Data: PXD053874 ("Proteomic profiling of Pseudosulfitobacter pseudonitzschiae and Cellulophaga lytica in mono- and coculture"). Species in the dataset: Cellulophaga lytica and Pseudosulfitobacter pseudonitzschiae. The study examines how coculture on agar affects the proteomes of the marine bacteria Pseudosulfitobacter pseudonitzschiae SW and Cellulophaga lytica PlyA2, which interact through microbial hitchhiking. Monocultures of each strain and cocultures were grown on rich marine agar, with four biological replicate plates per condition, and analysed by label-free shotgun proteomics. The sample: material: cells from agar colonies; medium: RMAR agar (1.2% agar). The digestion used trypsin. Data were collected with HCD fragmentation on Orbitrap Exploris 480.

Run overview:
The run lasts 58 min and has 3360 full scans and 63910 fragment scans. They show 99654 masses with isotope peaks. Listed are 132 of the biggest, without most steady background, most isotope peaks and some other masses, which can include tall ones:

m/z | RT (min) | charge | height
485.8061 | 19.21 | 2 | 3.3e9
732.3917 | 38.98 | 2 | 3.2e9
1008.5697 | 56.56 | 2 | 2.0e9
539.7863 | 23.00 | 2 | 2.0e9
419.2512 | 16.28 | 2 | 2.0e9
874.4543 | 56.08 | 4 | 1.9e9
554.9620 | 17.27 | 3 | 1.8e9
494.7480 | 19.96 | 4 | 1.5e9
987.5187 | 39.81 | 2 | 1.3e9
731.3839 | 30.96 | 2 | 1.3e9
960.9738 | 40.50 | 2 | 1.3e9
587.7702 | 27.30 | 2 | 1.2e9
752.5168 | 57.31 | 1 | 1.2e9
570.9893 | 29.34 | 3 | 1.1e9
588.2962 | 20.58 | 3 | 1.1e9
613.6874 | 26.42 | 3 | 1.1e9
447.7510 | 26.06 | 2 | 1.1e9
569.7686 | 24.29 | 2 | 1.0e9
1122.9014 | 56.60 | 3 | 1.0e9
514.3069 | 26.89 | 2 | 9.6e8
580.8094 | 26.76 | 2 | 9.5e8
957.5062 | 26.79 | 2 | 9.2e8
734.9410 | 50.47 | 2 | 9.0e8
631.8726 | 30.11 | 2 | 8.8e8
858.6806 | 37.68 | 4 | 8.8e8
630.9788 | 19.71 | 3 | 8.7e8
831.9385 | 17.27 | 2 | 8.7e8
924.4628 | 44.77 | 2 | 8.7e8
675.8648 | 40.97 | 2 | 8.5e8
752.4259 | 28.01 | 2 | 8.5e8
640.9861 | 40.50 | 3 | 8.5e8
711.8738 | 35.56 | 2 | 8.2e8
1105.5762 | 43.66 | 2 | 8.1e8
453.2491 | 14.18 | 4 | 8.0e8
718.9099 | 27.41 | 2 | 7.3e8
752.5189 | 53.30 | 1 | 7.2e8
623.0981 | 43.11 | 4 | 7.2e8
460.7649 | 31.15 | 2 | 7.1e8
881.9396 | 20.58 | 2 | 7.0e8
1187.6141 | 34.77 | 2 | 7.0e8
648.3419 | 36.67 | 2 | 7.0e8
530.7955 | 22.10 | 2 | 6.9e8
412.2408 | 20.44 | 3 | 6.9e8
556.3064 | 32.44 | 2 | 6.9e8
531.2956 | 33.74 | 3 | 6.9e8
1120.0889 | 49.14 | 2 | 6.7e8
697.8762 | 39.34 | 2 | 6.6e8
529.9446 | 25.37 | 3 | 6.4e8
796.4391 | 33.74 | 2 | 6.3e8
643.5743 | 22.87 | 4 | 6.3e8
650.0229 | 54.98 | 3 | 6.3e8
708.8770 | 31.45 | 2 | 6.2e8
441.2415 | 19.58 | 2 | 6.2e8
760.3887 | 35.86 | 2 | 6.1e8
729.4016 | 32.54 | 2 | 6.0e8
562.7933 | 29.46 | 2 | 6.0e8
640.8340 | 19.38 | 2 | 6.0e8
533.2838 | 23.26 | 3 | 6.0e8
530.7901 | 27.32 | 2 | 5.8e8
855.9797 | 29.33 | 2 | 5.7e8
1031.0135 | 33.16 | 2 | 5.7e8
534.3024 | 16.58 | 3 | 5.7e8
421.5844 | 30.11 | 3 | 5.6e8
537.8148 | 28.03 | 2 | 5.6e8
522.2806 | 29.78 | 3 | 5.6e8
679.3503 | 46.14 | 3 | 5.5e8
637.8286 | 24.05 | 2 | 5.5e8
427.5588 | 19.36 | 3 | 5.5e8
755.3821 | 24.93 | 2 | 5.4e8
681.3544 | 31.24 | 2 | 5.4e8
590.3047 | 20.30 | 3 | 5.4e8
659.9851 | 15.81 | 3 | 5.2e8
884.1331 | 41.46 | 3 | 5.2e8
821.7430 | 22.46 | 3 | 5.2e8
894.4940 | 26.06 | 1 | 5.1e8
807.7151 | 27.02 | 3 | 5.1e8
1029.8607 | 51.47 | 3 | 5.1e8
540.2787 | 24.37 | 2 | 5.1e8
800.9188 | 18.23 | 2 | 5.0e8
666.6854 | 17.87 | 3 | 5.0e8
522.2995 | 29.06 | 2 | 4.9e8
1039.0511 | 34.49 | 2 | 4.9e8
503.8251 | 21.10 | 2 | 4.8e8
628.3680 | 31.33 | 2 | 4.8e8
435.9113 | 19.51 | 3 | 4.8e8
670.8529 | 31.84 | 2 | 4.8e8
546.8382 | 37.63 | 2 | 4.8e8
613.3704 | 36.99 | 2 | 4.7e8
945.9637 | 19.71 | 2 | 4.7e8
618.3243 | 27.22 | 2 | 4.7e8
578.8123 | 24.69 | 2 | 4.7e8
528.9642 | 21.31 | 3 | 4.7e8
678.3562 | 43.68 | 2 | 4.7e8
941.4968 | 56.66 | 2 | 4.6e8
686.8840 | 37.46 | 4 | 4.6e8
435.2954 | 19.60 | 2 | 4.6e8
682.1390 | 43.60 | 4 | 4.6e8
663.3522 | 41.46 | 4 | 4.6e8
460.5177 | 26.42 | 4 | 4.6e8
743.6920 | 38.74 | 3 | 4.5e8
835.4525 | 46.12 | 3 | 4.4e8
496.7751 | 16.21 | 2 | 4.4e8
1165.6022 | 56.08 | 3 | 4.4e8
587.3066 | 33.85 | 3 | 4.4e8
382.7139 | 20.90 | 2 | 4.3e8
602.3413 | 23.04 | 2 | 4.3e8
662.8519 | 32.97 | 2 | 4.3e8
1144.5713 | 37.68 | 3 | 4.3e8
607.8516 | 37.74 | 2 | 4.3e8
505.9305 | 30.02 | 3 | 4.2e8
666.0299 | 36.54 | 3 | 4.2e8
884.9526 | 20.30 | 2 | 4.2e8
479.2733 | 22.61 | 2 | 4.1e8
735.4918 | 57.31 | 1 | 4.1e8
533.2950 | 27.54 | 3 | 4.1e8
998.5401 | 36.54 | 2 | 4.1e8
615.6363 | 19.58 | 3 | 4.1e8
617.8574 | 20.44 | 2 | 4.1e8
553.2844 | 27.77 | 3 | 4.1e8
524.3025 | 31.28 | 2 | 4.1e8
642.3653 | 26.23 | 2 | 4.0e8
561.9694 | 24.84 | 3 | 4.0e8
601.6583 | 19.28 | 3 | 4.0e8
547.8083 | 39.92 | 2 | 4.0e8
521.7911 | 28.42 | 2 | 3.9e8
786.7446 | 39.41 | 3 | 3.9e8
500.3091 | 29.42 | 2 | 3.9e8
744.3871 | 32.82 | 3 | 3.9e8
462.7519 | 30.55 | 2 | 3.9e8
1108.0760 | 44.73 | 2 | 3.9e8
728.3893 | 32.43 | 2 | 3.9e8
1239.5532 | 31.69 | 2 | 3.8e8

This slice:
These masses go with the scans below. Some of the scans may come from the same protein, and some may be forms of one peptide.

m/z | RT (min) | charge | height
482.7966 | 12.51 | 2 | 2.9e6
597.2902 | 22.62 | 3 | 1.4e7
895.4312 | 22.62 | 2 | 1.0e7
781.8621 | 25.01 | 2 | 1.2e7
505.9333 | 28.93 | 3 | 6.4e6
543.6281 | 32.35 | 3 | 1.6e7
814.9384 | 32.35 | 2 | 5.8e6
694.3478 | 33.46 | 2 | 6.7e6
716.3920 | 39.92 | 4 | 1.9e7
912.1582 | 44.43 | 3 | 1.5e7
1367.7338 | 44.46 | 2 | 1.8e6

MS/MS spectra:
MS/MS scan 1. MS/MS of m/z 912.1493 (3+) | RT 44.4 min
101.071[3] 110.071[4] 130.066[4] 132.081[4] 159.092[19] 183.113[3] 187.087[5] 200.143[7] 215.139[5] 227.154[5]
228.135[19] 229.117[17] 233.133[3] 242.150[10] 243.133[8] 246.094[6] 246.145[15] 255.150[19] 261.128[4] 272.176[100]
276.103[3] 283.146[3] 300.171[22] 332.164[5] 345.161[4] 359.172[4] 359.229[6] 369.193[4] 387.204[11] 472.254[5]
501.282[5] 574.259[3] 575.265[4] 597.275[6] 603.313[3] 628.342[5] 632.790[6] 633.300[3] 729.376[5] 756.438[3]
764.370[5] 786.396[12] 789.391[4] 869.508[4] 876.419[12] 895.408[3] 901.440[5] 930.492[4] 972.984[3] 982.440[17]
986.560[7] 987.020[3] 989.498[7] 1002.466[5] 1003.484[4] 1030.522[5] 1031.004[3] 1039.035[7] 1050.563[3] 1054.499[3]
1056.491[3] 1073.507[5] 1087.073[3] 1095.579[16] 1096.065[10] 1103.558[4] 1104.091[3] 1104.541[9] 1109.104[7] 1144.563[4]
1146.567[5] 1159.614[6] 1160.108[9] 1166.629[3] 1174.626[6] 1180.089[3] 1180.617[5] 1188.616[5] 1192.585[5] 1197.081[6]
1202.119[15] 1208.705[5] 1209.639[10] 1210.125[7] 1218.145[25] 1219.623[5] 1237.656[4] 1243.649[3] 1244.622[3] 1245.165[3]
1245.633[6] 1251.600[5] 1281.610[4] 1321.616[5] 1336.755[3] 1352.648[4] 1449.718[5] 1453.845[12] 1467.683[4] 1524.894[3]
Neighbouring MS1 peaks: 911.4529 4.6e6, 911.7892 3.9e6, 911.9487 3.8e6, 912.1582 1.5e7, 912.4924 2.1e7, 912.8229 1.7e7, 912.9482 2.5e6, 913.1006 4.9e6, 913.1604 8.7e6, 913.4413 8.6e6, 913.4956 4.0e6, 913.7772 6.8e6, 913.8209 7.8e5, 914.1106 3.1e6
Top hit: WISMGIEAANHAPIEKPFNLGVIQV
Conf.: very likely, 90%
Protein: Methylcrotonoyl-CoA carboxylase (Celly_2700, F0RAF4)
Annotation: 101.071 (imm(Q)), 110.071 (imm(H)), 159.092 (imm(W)), 215.139 (IE-CO internal), 228.135 (y(2)-H2O), 229.117 (y(2)-NH3), 242.150 (IQ internal), 243.133 (IE internal), 246.145 (y(2)), 272.176 (a(2)), 276.103 (SMG internal), 300.171 (b(2)), 332.164 (ISM internal), 359.172 (PFN internal), 359.229 (y(3)), 369.193 (b(3)-H2O), 387.204 (b(3)), 472.254 (PFNL internal), 575.265 (b(5)), 597.275 (b(11)-NH3++), 628.342 (PFNLGV internal), 632.790 (b(12)-NH3++), 986.560 (y(9)), 1056.491 (b(10)-NH3), 1073.507 (b(10)), 1109.104 (y(21)++), 1174.626 (y(22)++), 1180.089 (b(22)-NH3++), 1188.616 (b(22)++), 1209.639 (y(23)-NH3++), 1218.145 (y(23)++), 1245.165 (b(23)++), 1281.610 (b(12)), 1453.845 (y(13)), 1524.894 (y(14))

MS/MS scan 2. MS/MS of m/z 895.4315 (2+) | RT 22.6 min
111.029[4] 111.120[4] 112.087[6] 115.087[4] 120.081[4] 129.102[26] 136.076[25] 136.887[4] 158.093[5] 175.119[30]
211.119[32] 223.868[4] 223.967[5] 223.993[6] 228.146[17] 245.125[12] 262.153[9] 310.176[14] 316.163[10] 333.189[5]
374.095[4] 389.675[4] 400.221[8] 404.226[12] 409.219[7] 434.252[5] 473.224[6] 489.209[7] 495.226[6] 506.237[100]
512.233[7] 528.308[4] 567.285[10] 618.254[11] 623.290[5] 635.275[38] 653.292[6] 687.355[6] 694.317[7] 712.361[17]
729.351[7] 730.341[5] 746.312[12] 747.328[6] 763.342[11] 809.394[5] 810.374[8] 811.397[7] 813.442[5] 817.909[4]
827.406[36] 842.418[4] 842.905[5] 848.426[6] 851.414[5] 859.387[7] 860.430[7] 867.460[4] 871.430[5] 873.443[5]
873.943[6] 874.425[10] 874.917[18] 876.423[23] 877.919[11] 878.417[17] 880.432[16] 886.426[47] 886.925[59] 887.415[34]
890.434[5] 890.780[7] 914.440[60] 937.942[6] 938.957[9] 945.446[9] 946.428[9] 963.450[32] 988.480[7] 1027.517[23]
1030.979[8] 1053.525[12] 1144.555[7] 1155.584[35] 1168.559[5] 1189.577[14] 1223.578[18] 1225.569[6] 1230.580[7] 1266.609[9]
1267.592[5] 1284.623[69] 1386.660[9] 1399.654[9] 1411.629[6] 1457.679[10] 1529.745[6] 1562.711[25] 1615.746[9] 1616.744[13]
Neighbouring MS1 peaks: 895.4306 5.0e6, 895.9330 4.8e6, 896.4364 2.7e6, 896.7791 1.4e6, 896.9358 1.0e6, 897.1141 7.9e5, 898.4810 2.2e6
Top hit: ARYDEQISPYYAASR
Conf.: near certain, 99%
Protein: Methylcrotonoyl-CoA carboxylase (Celly_2700, F0RAF4)
Annotation: 112.087 (imm(R-NH3)), 136.076 (imm(Y)), 158.093 (y(1)-NH3), 175.119 (y(1)), 211.119 (b(2)-NH3), 228.146 (b(2)), 245.125 (y(2)-NH3), 262.153 (y(2)), 316.163 (y(3)-NH3), 333.189 (y(3)), 404.226 (y(4)), 473.224 (b(8)-H2O++), 489.209 (b(4)-NH3), 495.226 (PYYA internal), 506.237 (b(4)), 567.285 (y(5)), 618.254 (b(5)-NH3), 635.275 (b(5)), 653.292 (PYYAAS internal), 729.351 (b(12)++), 730.341 (y(6)), 746.312 (b(6)-NH3), 763.342 (b(6)), 809.394 (y(7)-H2O), 810.374 (y(7)-NH3), 827.406 (y(7)), 848.426 (a(7)), 851.414 (y(14)-NH3++), 859.387 (b(7)-NH3), 876.423 (b(7)), 886.426 (prec-H2O++), 886.925 (prec-NH3++), 914.440 (y(8)), 945.446 (b(8)-H2O), 946.428 (b(8)-NH3), 963.450 (b(8)), 1027.517 (y(9)), 1155.584 (y(10)), 1223.578 (b(10)), 1266.609 (y(11)-H2O), 1267.592 (y(11)-NH3), 1284.623 (y(11)), 1399.654 (y(12)), 1457.679 (b(12)), 1562.711 (y(13)), 1615.746 (b(14)), 1616.744 (b(14) M+1)

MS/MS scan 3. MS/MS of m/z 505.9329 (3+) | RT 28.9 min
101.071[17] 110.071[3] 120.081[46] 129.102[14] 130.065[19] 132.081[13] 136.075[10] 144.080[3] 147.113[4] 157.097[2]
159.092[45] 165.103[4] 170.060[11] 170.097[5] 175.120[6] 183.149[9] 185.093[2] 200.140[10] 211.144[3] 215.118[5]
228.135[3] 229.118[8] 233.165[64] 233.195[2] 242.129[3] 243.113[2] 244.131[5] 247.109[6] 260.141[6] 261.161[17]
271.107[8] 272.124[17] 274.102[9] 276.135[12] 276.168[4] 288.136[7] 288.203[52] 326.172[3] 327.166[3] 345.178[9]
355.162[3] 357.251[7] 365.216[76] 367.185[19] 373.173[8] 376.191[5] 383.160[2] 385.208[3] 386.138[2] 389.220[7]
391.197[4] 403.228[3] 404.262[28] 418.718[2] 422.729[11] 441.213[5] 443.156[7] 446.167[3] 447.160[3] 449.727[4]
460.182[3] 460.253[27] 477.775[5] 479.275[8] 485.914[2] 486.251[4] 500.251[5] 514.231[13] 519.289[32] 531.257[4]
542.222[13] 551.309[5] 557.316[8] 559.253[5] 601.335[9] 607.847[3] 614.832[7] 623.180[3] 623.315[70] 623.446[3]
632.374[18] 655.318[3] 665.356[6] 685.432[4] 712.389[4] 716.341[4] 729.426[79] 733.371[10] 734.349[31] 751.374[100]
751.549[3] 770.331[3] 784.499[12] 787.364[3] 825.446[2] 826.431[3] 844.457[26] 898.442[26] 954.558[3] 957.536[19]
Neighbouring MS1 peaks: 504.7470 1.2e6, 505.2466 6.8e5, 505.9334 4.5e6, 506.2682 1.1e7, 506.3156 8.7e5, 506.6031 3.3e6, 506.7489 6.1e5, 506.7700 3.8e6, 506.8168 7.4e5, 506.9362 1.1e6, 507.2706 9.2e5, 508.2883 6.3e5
Top hit: WTDGVIDPLDTRK
Conf.: near certain, 99%
Protein: Methylcrotonoyl-CoA carboxylase (Celly_2700, F0RAF4)
Annotation: 129.102 (y(1)-H2O), 147.113 (y(1)), 159.092 (imm(W)), 260.141 (a(2)), 272.124 (DGV internal), 274.102 (TDG internal), 288.136 (b(2)), 326.172 (IDP internal), 365.216 (y(6)++), 373.173 (TDGV internal), 385.208 (DGVI internal), 404.262 (y(3)), 422.729 (y(7)++), 460.182 (b(4)), 479.275 (y(8)++), 500.251 (prec-NH3+++), 519.289 (y(4)), 531.257 (a(5)), 557.316 (y(10)++), 559.253 (b(5)), 614.832 (y(11)++), 632.374 (y(5)), 665.356 (y(12)++), 729.426 (y(6)), 787.364 (b(7)), 844.457 (y(7)), 957.536 (y(8))

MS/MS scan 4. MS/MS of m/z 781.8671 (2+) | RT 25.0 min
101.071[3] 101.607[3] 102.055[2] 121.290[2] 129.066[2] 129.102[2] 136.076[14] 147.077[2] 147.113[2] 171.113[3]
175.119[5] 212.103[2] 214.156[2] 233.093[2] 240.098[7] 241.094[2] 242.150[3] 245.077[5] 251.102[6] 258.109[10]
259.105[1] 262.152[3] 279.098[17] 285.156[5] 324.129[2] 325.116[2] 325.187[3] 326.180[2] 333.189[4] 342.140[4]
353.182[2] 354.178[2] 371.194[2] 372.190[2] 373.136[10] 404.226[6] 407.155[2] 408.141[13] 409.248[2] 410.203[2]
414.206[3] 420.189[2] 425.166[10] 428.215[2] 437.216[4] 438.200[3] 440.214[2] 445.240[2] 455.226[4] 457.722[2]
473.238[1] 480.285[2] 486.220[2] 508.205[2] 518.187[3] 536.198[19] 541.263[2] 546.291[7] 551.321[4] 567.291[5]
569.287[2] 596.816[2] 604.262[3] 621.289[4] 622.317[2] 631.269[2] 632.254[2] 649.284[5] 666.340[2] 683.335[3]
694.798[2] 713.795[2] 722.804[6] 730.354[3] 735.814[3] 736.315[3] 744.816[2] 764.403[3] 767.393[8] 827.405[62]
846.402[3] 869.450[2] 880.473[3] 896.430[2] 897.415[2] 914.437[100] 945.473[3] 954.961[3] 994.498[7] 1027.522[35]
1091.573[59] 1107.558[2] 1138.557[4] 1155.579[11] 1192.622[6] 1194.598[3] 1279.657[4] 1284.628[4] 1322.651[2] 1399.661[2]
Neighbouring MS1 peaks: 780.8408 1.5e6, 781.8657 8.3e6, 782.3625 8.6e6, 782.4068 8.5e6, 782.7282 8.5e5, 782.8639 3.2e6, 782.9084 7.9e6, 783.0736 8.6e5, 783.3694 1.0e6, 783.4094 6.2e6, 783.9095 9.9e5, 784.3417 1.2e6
Relative to scan 2, this peptide measures about 227.13 Da lighter. Recurring here: scan 2's y(5), y(6), y(7), y(8), y(9), y(10), y(11) and y(12). Moved by the same mass: that scan's b(5) to 408.141 (b(3) here), b(7) to 649.284 (b(5) here), b(8) to 736.315 (b(6) here).
Top hit: YDEQISPYYAASR
Conf.: very likely, 90%
Protein: Methylcrotonoyl-CoA carboxylase (Celly_2700, F0RAF4)
Annotation: 101.071 (imm(Q)), 102.055 (imm(E)), 136.076 (imm(Y)), 175.119 (y(1)), 214.156 (QI-CO internal), 240.098 (EQ-H2O internal), 242.150 (QI internal), 245.077 (DE internal), 251.102 (a(2)), 258.109 (EQ internal), 262.152 (y(2)), 279.098 (b(2)), 333.189 (y(3)), 353.182 (EQI-H2O internal), 371.194 (EQI internal), 373.136 (DEQ internal), 404.226 (y(4)), 408.141 (b(3)), 414.206 (y(7)++), 457.722 (y(8)++), 486.220 (DEQI internal), 508.205 (a(4)), 518.187 (b(4)-H2O), 536.198 (b(4)), 567.291 (y(5)), 569.287 (y(10)-H2O++), 621.289 (a(5)), 631.269 (b(5)-H2O), 632.254 (b(5)-NH3), 649.284 (b(5)), 730.354 (y(6)), 736.315 (b(6)), 827.405 (y(7)), 896.430 (y(8)-H2O), 897.415 (y(8)-NH3), 914.437 (y(8)), 1027.522 (y(9)), 1138.557 (y(10)-NH3), 1155.579 (y(10)), 1284.628 (y(11)), 1399.661 (y(12))
Likely also present: IGNSTPNITDAAYVK, charge 2, m/z 782.41; its peaks: 147.113 (y(1)), 171.113 (b(2)), 285.156 (b(3)), 372.190 (b(4)), 409.248 (y(3)), 473.238 (b(5)), 480.285 (y(4)), 551.321 (y(5)), 767.393 (y(7)), 880.473 (y(8)), 1091.573 (y(10)), 1192.622 (y(11)), 1279.657 (y(12))

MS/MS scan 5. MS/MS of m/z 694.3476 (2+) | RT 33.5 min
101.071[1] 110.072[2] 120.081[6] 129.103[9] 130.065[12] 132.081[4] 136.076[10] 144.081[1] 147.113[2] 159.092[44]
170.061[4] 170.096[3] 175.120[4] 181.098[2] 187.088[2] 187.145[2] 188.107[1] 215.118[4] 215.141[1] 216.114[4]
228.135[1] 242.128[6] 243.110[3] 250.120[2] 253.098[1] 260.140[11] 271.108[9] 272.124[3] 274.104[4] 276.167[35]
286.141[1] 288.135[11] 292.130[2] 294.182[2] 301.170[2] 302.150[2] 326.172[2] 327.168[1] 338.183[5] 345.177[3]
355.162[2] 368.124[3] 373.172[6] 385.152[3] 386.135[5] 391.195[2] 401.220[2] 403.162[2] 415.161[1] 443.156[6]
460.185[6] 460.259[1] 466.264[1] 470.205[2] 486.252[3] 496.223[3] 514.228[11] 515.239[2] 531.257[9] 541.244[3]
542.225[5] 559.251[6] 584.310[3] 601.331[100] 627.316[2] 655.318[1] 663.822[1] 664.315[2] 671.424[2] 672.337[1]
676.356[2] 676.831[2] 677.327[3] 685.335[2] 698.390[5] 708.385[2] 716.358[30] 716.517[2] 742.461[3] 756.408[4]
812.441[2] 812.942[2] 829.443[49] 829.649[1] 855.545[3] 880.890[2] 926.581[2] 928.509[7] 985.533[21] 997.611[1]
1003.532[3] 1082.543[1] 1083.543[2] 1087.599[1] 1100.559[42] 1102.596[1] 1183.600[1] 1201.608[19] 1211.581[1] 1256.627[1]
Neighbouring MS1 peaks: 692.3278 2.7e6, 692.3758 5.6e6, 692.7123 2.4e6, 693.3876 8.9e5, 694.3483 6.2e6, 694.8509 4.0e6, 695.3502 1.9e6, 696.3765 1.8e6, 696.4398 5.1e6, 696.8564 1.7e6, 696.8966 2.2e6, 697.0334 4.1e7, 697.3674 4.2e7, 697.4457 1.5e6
Compared with scan 3, this peptide measures about 128.10 Da lighter. Shared peaks include that scan's b(2), b(4) and b(5). Shifted by that mass: that scan's y(3) to 276.167 (y(2) here), y(4) to 391.195 (y(3) here), y(6) to 601.331 (y(5) here), y(7) to 716.358 (y(6) here), y(8) to 829.443 (y(7) here).
Top hit: WTDGVIDPLDTR
Conf.: near certain, 99%
Protein: Methylcrotonoyl-CoA carboxylase (Celly_2700, F0RAF4)
Annotation: 159.092 (imm(W)), 175.120 (y(1)), 260.140 (a(2)), 272.124 (DGV internal), 274.104 (TDG internal), 276.167 (y(2)), 288.135 (b(2)), 326.172 (IDP internal), 373.172 (TDGV internal), 385.152 (b(3)-H2O), 391.195 (y(3)), 403.162 (b(3)), 460.185 (b(4)), 531.257 (a(5)), 541.244 (b(5)-H2O), 559.251 (b(5)), 584.310 (y(5)-NH3), 601.331 (y(5)), 672.337 (b(6)), 716.358 (y(6)), 829.443 (y(7)), 928.509 (y(8)), 985.533 (y(9)), 1082.543 (y(10)-H2O), 1083.543 (y(10)-NH3), 1100.559 (y(10)), 1183.600 (y(11)-H2O), 1201.608 (y(11))

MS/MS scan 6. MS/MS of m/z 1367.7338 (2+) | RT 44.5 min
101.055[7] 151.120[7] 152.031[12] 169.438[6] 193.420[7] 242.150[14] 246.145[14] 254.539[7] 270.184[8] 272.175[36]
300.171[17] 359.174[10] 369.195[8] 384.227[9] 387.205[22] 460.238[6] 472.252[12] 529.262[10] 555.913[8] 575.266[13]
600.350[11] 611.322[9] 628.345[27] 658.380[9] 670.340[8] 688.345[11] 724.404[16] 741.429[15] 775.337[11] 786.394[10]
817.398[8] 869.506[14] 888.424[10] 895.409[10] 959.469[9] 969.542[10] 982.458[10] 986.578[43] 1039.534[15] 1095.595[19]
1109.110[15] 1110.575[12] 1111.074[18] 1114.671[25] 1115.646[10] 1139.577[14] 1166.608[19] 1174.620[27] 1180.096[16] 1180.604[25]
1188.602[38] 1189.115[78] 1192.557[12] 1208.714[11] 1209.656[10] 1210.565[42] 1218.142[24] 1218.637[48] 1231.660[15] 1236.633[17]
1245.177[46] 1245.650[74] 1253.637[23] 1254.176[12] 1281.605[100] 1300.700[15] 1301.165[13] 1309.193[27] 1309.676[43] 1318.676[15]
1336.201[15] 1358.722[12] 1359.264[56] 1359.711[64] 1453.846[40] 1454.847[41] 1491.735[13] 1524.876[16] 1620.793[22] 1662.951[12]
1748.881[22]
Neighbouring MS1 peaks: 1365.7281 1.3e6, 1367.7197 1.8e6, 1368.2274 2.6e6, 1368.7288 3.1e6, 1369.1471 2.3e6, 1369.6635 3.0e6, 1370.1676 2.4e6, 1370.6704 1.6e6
The same neutral mass as scan 1, in a different charge state and at about the same time. Shared peaks include that scan's b(23)++, y(2), y(9), y(13), y(14), y(21)++, y(22)++ and y(23)++.
Top hit: WISMGIEAANHAPIEKPFNLGVIQV
Conf.: very likely, 90%
Protein: Methylcrotonoyl-CoA carboxylase (Celly_2700, F0RAF4)
Annotation: 242.150 (IQ internal), 246.145 (y(2)), 270.184 (LGV internal), 272.175 (a(2)), 300.171 (b(2)), 359.174 (PFN internal), 369.195 (b(3)-H2O), 384.227 (NLGV internal), 387.205 (b(3)), 575.266 (b(5)), 628.345 (PFNLGV internal), 670.340 (b(6)-H2O), 688.345 (b(6)), 817.398 (b(7)), 888.424 (b(8)), 959.469 (b(9)), 969.542 (y(9)-NH3), 986.578 (y(9)), 1109.110 (y(21)++), 1110.575 (b(20)++), 1111.074 (b(20)++ M+1), 1114.671 (y(10)), 1174.620 (y(22)++), 1180.096 (b(22)-NH3++), 1180.604 (b(22)-NH3++ M+1), 1188.602 (b(22)++), 1192.557 (b(11)-H2O), 1210.565 (b(11)), 1218.142 (y(23)++), 1218.637 (y(23)++ M+1), 1236.633 (b(23)-NH3++), 1245.177 (b(23)++), 1281.605 (b(12)), 1309.193 (b(24)++), 1358.722 (prec-H2O++), 1453.846 (y(13)), 1454.847 (y(13) M+1), 1491.735 (b(14)), 1524.876 (y(14)), 1620.793 (b(15)), 1748.881 (b(16))

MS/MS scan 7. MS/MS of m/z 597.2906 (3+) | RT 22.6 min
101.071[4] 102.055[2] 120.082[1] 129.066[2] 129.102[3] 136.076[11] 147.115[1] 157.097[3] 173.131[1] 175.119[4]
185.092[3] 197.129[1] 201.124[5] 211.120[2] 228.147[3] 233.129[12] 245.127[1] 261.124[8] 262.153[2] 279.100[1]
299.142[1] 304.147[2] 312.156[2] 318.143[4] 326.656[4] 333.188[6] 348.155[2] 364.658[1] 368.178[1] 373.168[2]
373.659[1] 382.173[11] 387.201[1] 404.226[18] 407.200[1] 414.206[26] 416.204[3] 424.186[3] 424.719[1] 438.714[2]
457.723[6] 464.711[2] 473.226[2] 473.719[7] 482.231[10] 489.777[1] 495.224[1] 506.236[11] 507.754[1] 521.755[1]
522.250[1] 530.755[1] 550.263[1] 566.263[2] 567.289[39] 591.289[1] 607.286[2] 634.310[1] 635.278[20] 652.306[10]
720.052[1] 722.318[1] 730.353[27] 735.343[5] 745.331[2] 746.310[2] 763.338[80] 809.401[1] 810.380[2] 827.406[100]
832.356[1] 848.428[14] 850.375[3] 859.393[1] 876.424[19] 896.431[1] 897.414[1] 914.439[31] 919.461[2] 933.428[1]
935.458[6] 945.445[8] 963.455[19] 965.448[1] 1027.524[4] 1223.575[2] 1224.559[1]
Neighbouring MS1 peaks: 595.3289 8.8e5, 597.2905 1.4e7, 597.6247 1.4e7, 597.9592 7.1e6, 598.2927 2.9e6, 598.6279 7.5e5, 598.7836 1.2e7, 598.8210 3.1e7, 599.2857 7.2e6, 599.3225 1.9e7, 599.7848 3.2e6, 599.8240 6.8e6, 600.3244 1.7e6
Same neutral mass as scan 2, in a different charge state and at about the same time. Shared peaks include scan 2's y(2), y(3), y(4), y(5), y(6), y(7), y(8) and y(9).
Top hit: ARYDEQISPYYAASR
Conf.: near certain, 99%
Protein: Methylcrotonoyl-CoA carboxylase (Celly_2700, F0RAF4)
Annotation: 101.071 (imm(Q)), 102.055 (imm(E)), 136.076 (imm(Y)), 157.097 (SP-CO internal), 173.131 (IS-CO internal), 175.119 (y(1)), 185.092 (SP internal), 201.124 (IS internal), 211.120 (b(2)-NH3), 228.147 (b(2)), 233.129 (PY-CO internal), 245.127 (y(2)-NH3), 261.124 (PY internal), 262.153 (y(2)), 279.100 (YD internal), 318.143 (b(5)++), 333.188 (y(3)), 348.155 (SPY internal), 373.168 (b(6)-H2O++), 373.659 (b(6)-NH3++), 382.173 (b(6)++), 387.201 (y(4)-NH3), 404.226 (y(4)), 414.206 (y(7)++), 424.186 (PYY internal), 438.714 (b(7)++), 457.723 (y(8)++), 473.226 (b(8)-H2O++), 473.719 (b(8)-NH3++), 482.231 (b(8)++), 495.224 (PYYA internal), 506.236 (b(4)), 521.755 (b(9)-H2O++), 530.755 (b(9)++), 550.263 (y(5)-NH3), 566.263 (PYYAA internal), 567.289 (y(5)), 591.289 (prec-H2O+++), 607.286 (a(5)), 635.278 (b(5)), 730.353 (y(6)), 735.343 (a(6)), 745.331 (b(6)-H2O), 746.310 (b(6)-NH3), 763.338 (b(6)), 809.401 (y(7)-H2O), 810.380 (y(7)-NH3), 827.406 (y(7)), 848.428 (a(7)), 859.393 (b(7)-NH3), 876.424 (b(7)), 896.431 (y(8)-H2O), 897.414 (y(8)-NH3), 914.439 (y(8)), 935.458 (a(8)), 945.445 (b(8)-H2O), 963.455 (b(8)), 1027.524 (y(9)), 1223.575 (b(10))

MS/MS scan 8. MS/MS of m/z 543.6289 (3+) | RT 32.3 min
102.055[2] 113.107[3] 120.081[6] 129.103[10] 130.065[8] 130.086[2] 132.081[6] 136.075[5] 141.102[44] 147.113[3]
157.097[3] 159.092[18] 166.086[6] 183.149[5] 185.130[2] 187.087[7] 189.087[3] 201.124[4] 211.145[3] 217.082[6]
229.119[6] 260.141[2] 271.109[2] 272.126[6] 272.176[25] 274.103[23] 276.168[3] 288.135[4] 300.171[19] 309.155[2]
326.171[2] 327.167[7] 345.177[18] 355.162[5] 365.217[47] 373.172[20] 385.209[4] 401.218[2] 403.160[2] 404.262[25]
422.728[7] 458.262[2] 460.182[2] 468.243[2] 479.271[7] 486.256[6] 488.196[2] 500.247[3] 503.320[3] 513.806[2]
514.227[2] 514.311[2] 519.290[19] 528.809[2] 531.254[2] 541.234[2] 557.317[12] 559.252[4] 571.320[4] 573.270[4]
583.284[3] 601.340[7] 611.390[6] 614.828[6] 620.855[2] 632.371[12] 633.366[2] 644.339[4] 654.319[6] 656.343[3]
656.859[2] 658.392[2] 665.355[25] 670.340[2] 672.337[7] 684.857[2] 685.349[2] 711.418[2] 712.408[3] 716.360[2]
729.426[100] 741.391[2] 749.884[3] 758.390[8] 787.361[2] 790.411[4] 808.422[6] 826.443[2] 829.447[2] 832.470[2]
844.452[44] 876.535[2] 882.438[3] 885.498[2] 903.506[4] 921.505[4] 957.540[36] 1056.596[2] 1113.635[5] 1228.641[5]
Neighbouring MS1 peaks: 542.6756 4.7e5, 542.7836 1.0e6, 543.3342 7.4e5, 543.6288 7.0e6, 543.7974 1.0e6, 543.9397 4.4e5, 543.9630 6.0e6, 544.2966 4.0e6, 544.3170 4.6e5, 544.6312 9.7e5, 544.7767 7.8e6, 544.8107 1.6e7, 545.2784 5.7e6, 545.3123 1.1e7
Relative to scan 3, this peptide measures about 113.09 Da heavier. Recurring here: scan 3's y(6)++, y(7), y(7)++, y(8), y(8)++, y(10)++, y(11)++ and y(12)++. Shifted by that mass: scan 3's b(2) to 401.218 (b(3) here), b(4) to 573.270 (b(5) here), b(5) to 672.337 (b(6) here).
Top hit: IWTDGVIDPLDTRK
Conf.: near certain, 99%
Protein: Methylcrotonoyl-CoA carboxylase (Celly_2700, F0RAF4)
Annotation: 129.103 (y(1)-H2O), 130.086 (y(1)-NH3), 147.113 (y(1)), 157.097 (GV internal), 159.092 (imm(W)), 183.149 (PL-CO internal), 189.087 (TD-CO internal), 201.124 (ID-CO internal), 211.145 (PL internal), 217.082 (TD internal), 229.119 (ID internal), 260.141 (WT-CO internal), 272.126 (DGV internal), 272.176 (a(2)), 274.103 (TDG internal), 288.135 (WT internal), 300.171 (b(2)), 326.171 (IDP internal), 365.217 (y(6)++), 373.172 (TDGV internal), 385.209 (DGVI internal), 401.218 (b(3)), 403.160 (WTD internal), 404.262 (y(3)), 422.728 (y(7)++), 460.182 (WTDG internal), 479.271 (y(8)++), 519.290 (y(4)), 528.809 (y(9)++), 557.317 (y(10)++), 573.270 (b(5)), 614.828 (y(11)++), 632.371 (y(5)), 644.339 (a(6)), 654.319 (b(6)-H2O), 656.343 (y(12)-H2O++), 665.355 (y(12)++), 672.337 (b(6)), 711.418 (y(6)-H2O), 712.408 (y(6)-NH3), 729.426 (y(6)), 749.884 (y(13)-NH3++), 758.390 (y(13)++), 826.443 (y(7)-H2O), 844.452 (y(7)), 882.438 (b(8)-H2O), 957.540 (y(8)), 1056.596 (y(9)), 1113.635 (y(10)), 1228.641 (y(11))

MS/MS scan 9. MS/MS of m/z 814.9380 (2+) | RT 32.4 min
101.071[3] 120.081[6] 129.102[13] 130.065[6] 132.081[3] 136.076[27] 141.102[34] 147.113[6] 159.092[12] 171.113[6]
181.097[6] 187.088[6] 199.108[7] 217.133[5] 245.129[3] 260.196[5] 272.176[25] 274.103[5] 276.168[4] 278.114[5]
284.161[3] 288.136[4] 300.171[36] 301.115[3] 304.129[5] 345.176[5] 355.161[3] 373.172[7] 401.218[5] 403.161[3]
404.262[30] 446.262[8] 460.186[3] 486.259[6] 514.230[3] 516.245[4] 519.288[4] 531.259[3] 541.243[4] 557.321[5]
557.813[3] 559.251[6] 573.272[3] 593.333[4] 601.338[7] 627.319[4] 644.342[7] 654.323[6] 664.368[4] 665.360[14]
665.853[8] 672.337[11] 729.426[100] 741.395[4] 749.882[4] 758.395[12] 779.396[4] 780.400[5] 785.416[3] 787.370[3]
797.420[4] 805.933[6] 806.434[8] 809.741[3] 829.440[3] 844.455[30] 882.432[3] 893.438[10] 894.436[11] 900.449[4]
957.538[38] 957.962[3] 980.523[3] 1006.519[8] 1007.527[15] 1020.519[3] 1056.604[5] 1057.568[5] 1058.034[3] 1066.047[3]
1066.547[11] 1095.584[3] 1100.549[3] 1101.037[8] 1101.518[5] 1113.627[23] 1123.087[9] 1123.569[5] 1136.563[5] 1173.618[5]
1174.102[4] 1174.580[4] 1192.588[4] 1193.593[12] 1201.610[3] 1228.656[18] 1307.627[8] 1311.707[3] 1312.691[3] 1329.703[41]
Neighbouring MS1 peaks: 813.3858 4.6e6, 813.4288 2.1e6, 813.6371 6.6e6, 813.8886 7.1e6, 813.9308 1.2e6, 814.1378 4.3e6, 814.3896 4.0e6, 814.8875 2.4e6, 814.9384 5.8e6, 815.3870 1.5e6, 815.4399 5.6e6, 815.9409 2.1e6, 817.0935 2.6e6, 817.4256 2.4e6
The same neutral mass as scan 8, at another charge and at about the same time. Shared peaks include scan 8's y(7), y(8), y(9), y(10), y(10)++, y(11), y(12)++ and y(13)++.
Top hit: IWTDGVIDPLDTRK
Conf.: near certain, 99%
Protein: Methylcrotonoyl-CoA carboxylase (Celly_2700, F0RAF4)
Annotation: 129.102 (y(1)-H2O), 147.113 (y(1)), 159.092 (imm(W)), 272.176 (a(2)), 274.103 (TDG internal), 288.136 (WT internal), 300.171 (b(2)), 373.172 (TDGV internal), 401.218 (b(3)), 403.161 (WTD internal), 404.262 (y(3)), 460.186 (WTDG internal), 516.245 (b(4)), 519.288 (y(4)), 557.321 (y(10)++), 573.272 (b(5)), 644.342 (a(6)), 654.323 (b(6)-H2O), 665.360 (y(12)++), 672.337 (b(6)), 729.426 (y(6)), 749.882 (y(13)-NH3++), 758.395 (y(13)++), 785.416 (b(7)), 805.933 (prec-H2O++), 806.434 (prec-H2O++ M+1), 844.455 (y(7)), 882.432 (b(8)-H2O), 900.449 (b(8)), 957.538 (y(8)), 1056.604 (y(9)), 1113.627 (y(10)), 1228.656 (y(11)), 1329.703 (y(12))
Likely also present: GTYNGELNDAFGELK, charge 2, m/z 814.38; its peaks: 260.196 (y(2)), 446.262 (y(4)), 593.333 (y(5)), 664.368 (y(6)), 779.396 (y(7)), 893.438 (y(8)), 1006.519 (y(9)), 1192.588 (y(11))

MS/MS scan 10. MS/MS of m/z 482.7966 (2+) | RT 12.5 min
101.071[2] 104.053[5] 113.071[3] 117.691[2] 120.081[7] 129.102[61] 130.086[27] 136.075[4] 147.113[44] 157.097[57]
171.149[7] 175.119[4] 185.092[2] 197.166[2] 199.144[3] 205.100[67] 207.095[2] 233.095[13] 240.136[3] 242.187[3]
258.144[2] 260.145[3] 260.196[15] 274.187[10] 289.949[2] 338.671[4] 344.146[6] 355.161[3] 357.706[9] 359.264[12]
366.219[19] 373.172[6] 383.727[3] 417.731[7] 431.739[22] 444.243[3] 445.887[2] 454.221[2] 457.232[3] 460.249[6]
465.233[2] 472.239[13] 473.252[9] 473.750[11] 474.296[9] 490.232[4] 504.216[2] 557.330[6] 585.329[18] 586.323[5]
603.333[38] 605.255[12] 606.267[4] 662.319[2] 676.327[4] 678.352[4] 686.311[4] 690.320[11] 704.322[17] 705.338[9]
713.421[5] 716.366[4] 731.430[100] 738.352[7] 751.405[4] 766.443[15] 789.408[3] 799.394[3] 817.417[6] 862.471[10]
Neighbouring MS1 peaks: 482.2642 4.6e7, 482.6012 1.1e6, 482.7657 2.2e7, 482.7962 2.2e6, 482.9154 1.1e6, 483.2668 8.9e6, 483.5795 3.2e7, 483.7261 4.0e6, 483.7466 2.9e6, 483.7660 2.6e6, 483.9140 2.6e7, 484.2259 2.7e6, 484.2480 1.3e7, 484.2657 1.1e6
Top hit: not identified
A peptide near this m/z would explain some peaks: TMKEDVLK, charge 2, m/z 482.26; its peaks: 147.113 (y(1)), 233.095 (b(2)), 260.196 (y(2)), 359.264 (y(3)), 474.296 (y(4)), 490.232 (b(4)), 603.333 (y(5)), 731.430 (y(6)), 817.417 (b(7)), 862.471 (y(7))

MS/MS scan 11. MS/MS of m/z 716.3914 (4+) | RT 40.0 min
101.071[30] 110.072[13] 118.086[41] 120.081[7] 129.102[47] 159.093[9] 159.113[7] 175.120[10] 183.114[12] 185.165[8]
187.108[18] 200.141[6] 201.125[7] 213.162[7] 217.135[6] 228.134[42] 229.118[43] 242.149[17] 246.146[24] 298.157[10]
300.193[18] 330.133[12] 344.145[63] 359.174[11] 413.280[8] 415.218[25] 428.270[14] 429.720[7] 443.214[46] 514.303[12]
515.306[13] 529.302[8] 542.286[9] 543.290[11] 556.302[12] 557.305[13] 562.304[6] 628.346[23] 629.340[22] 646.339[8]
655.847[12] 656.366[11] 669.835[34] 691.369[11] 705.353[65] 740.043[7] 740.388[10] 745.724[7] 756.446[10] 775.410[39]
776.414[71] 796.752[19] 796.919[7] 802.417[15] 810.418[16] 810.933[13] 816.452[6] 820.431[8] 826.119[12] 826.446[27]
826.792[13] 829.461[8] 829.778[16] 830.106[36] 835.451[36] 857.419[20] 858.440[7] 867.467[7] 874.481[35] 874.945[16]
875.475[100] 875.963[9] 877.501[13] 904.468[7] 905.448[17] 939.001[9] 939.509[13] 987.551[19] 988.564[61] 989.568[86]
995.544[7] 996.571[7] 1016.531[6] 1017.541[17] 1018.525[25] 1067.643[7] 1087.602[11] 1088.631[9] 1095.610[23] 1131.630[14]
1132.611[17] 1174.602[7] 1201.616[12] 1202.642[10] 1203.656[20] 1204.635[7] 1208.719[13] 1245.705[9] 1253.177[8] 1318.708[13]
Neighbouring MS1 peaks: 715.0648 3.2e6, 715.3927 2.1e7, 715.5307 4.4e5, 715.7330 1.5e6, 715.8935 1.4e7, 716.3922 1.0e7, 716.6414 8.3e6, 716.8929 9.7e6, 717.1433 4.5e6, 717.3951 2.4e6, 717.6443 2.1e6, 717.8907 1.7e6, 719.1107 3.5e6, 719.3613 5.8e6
Compared with scan 1, the neutral mass is about 128.11 Da heavier. Shared peaks include that scan's y(2). Moved by the same mass: scan 1's b(3) to 515.306 (b(4) here), b(10) to 1201.616 (b(11) here).
Top hit: KWISMGIEAANHAPIEKPFNLGVIQV
Conf.: near certain, 99%
Protein: Methylcrotonoyl-CoA carboxylase (Celly_2700, F0RAF4)
Annotation: 101.071 (imm(Q)), 110.072 (imm(H)), 118.086 (y(1)), 120.081 (imm(F)), 159.093 (imm(W)), 228.134 (y(2)-H2O), 229.118 (y(2)-NH3), 246.146 (y(2)), 298.157 (b(2)-NH3), 359.174 (PFN internal), 428.270 (b(3)), 515.306 (b(4)), 646.339 (b(5)), 669.835 (b(12)++), 705.353 (b(13)++), 745.724 (b(20)+++), 802.417 (b(22)+++), 810.418 (b(15)++), 816.452 (b(7)), 835.451 (b(23)+++), 874.945 (b(16)++), 939.001 (b(17)++), 939.509 (b(17)++ M+1), 1016.531 (b(9)), 1174.602 (b(21)++), 1201.616 (b(11))
Likely also present: IDDVIVFNPLER, charge 2, m/z 715.39; its peaks: 175.120 (y(1)), 344.145 (b(3)), 443.214 (b(4)), 514.303 (y(4)), 556.302 (b(5)), 628.346 (y(5)), 775.410 (y(6)), 874.481 (y(7))

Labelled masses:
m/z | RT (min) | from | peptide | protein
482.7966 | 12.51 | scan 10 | unlabelled | -
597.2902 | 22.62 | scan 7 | ARYDEQISPYYAASR | Methylcrotonoyl-CoA carboxylase (F0RAF4)
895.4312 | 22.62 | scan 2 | ARYDEQISPYYAASR | Methylcrotonoyl-CoA carboxylase (F0RAF4)
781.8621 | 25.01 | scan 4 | YDEQISPYYAASR | Methylcrotonoyl-CoA carboxylase (F0RAF4)
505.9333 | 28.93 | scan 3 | WTDGVIDPLDTRK | Methylcrotonoyl-CoA carboxylase (F0RAF4)
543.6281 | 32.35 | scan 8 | IWTDGVIDPLDTRK | Methylcrotonoyl-CoA carboxylase (F0RAF4)
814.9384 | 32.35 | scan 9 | IWTDGVIDPLDTRK | Methylcrotonoyl-CoA carboxylase (F0RAF4)
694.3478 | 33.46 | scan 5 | WTDGVIDPLDTR | Methylcrotonoyl-CoA carboxylase (F0RAF4)
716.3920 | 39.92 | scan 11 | KWISMGIEAANHAPIEKPFNLGVIQV | Methylcrotonoyl-CoA carboxylase (F0RAF4)
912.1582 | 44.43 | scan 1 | WISMGIEAANHAPIEKPFNLGVIQV | Methylcrotonoyl-CoA carboxylase (F0RAF4)
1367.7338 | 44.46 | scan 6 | WISMGIEAANHAPIEKPFNLGVIQV | Methylcrotonoyl-CoA carboxylase (F0RAF4)

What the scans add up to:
- Scans 1, 2, 3, 4, 5, 6, 7, 8, 9 and 11: 7 peptides of Methylcrotonoyl-CoA carboxylase (Celly_2700, F0RAF4). These scans cover residues 489-542 of its 542 residues.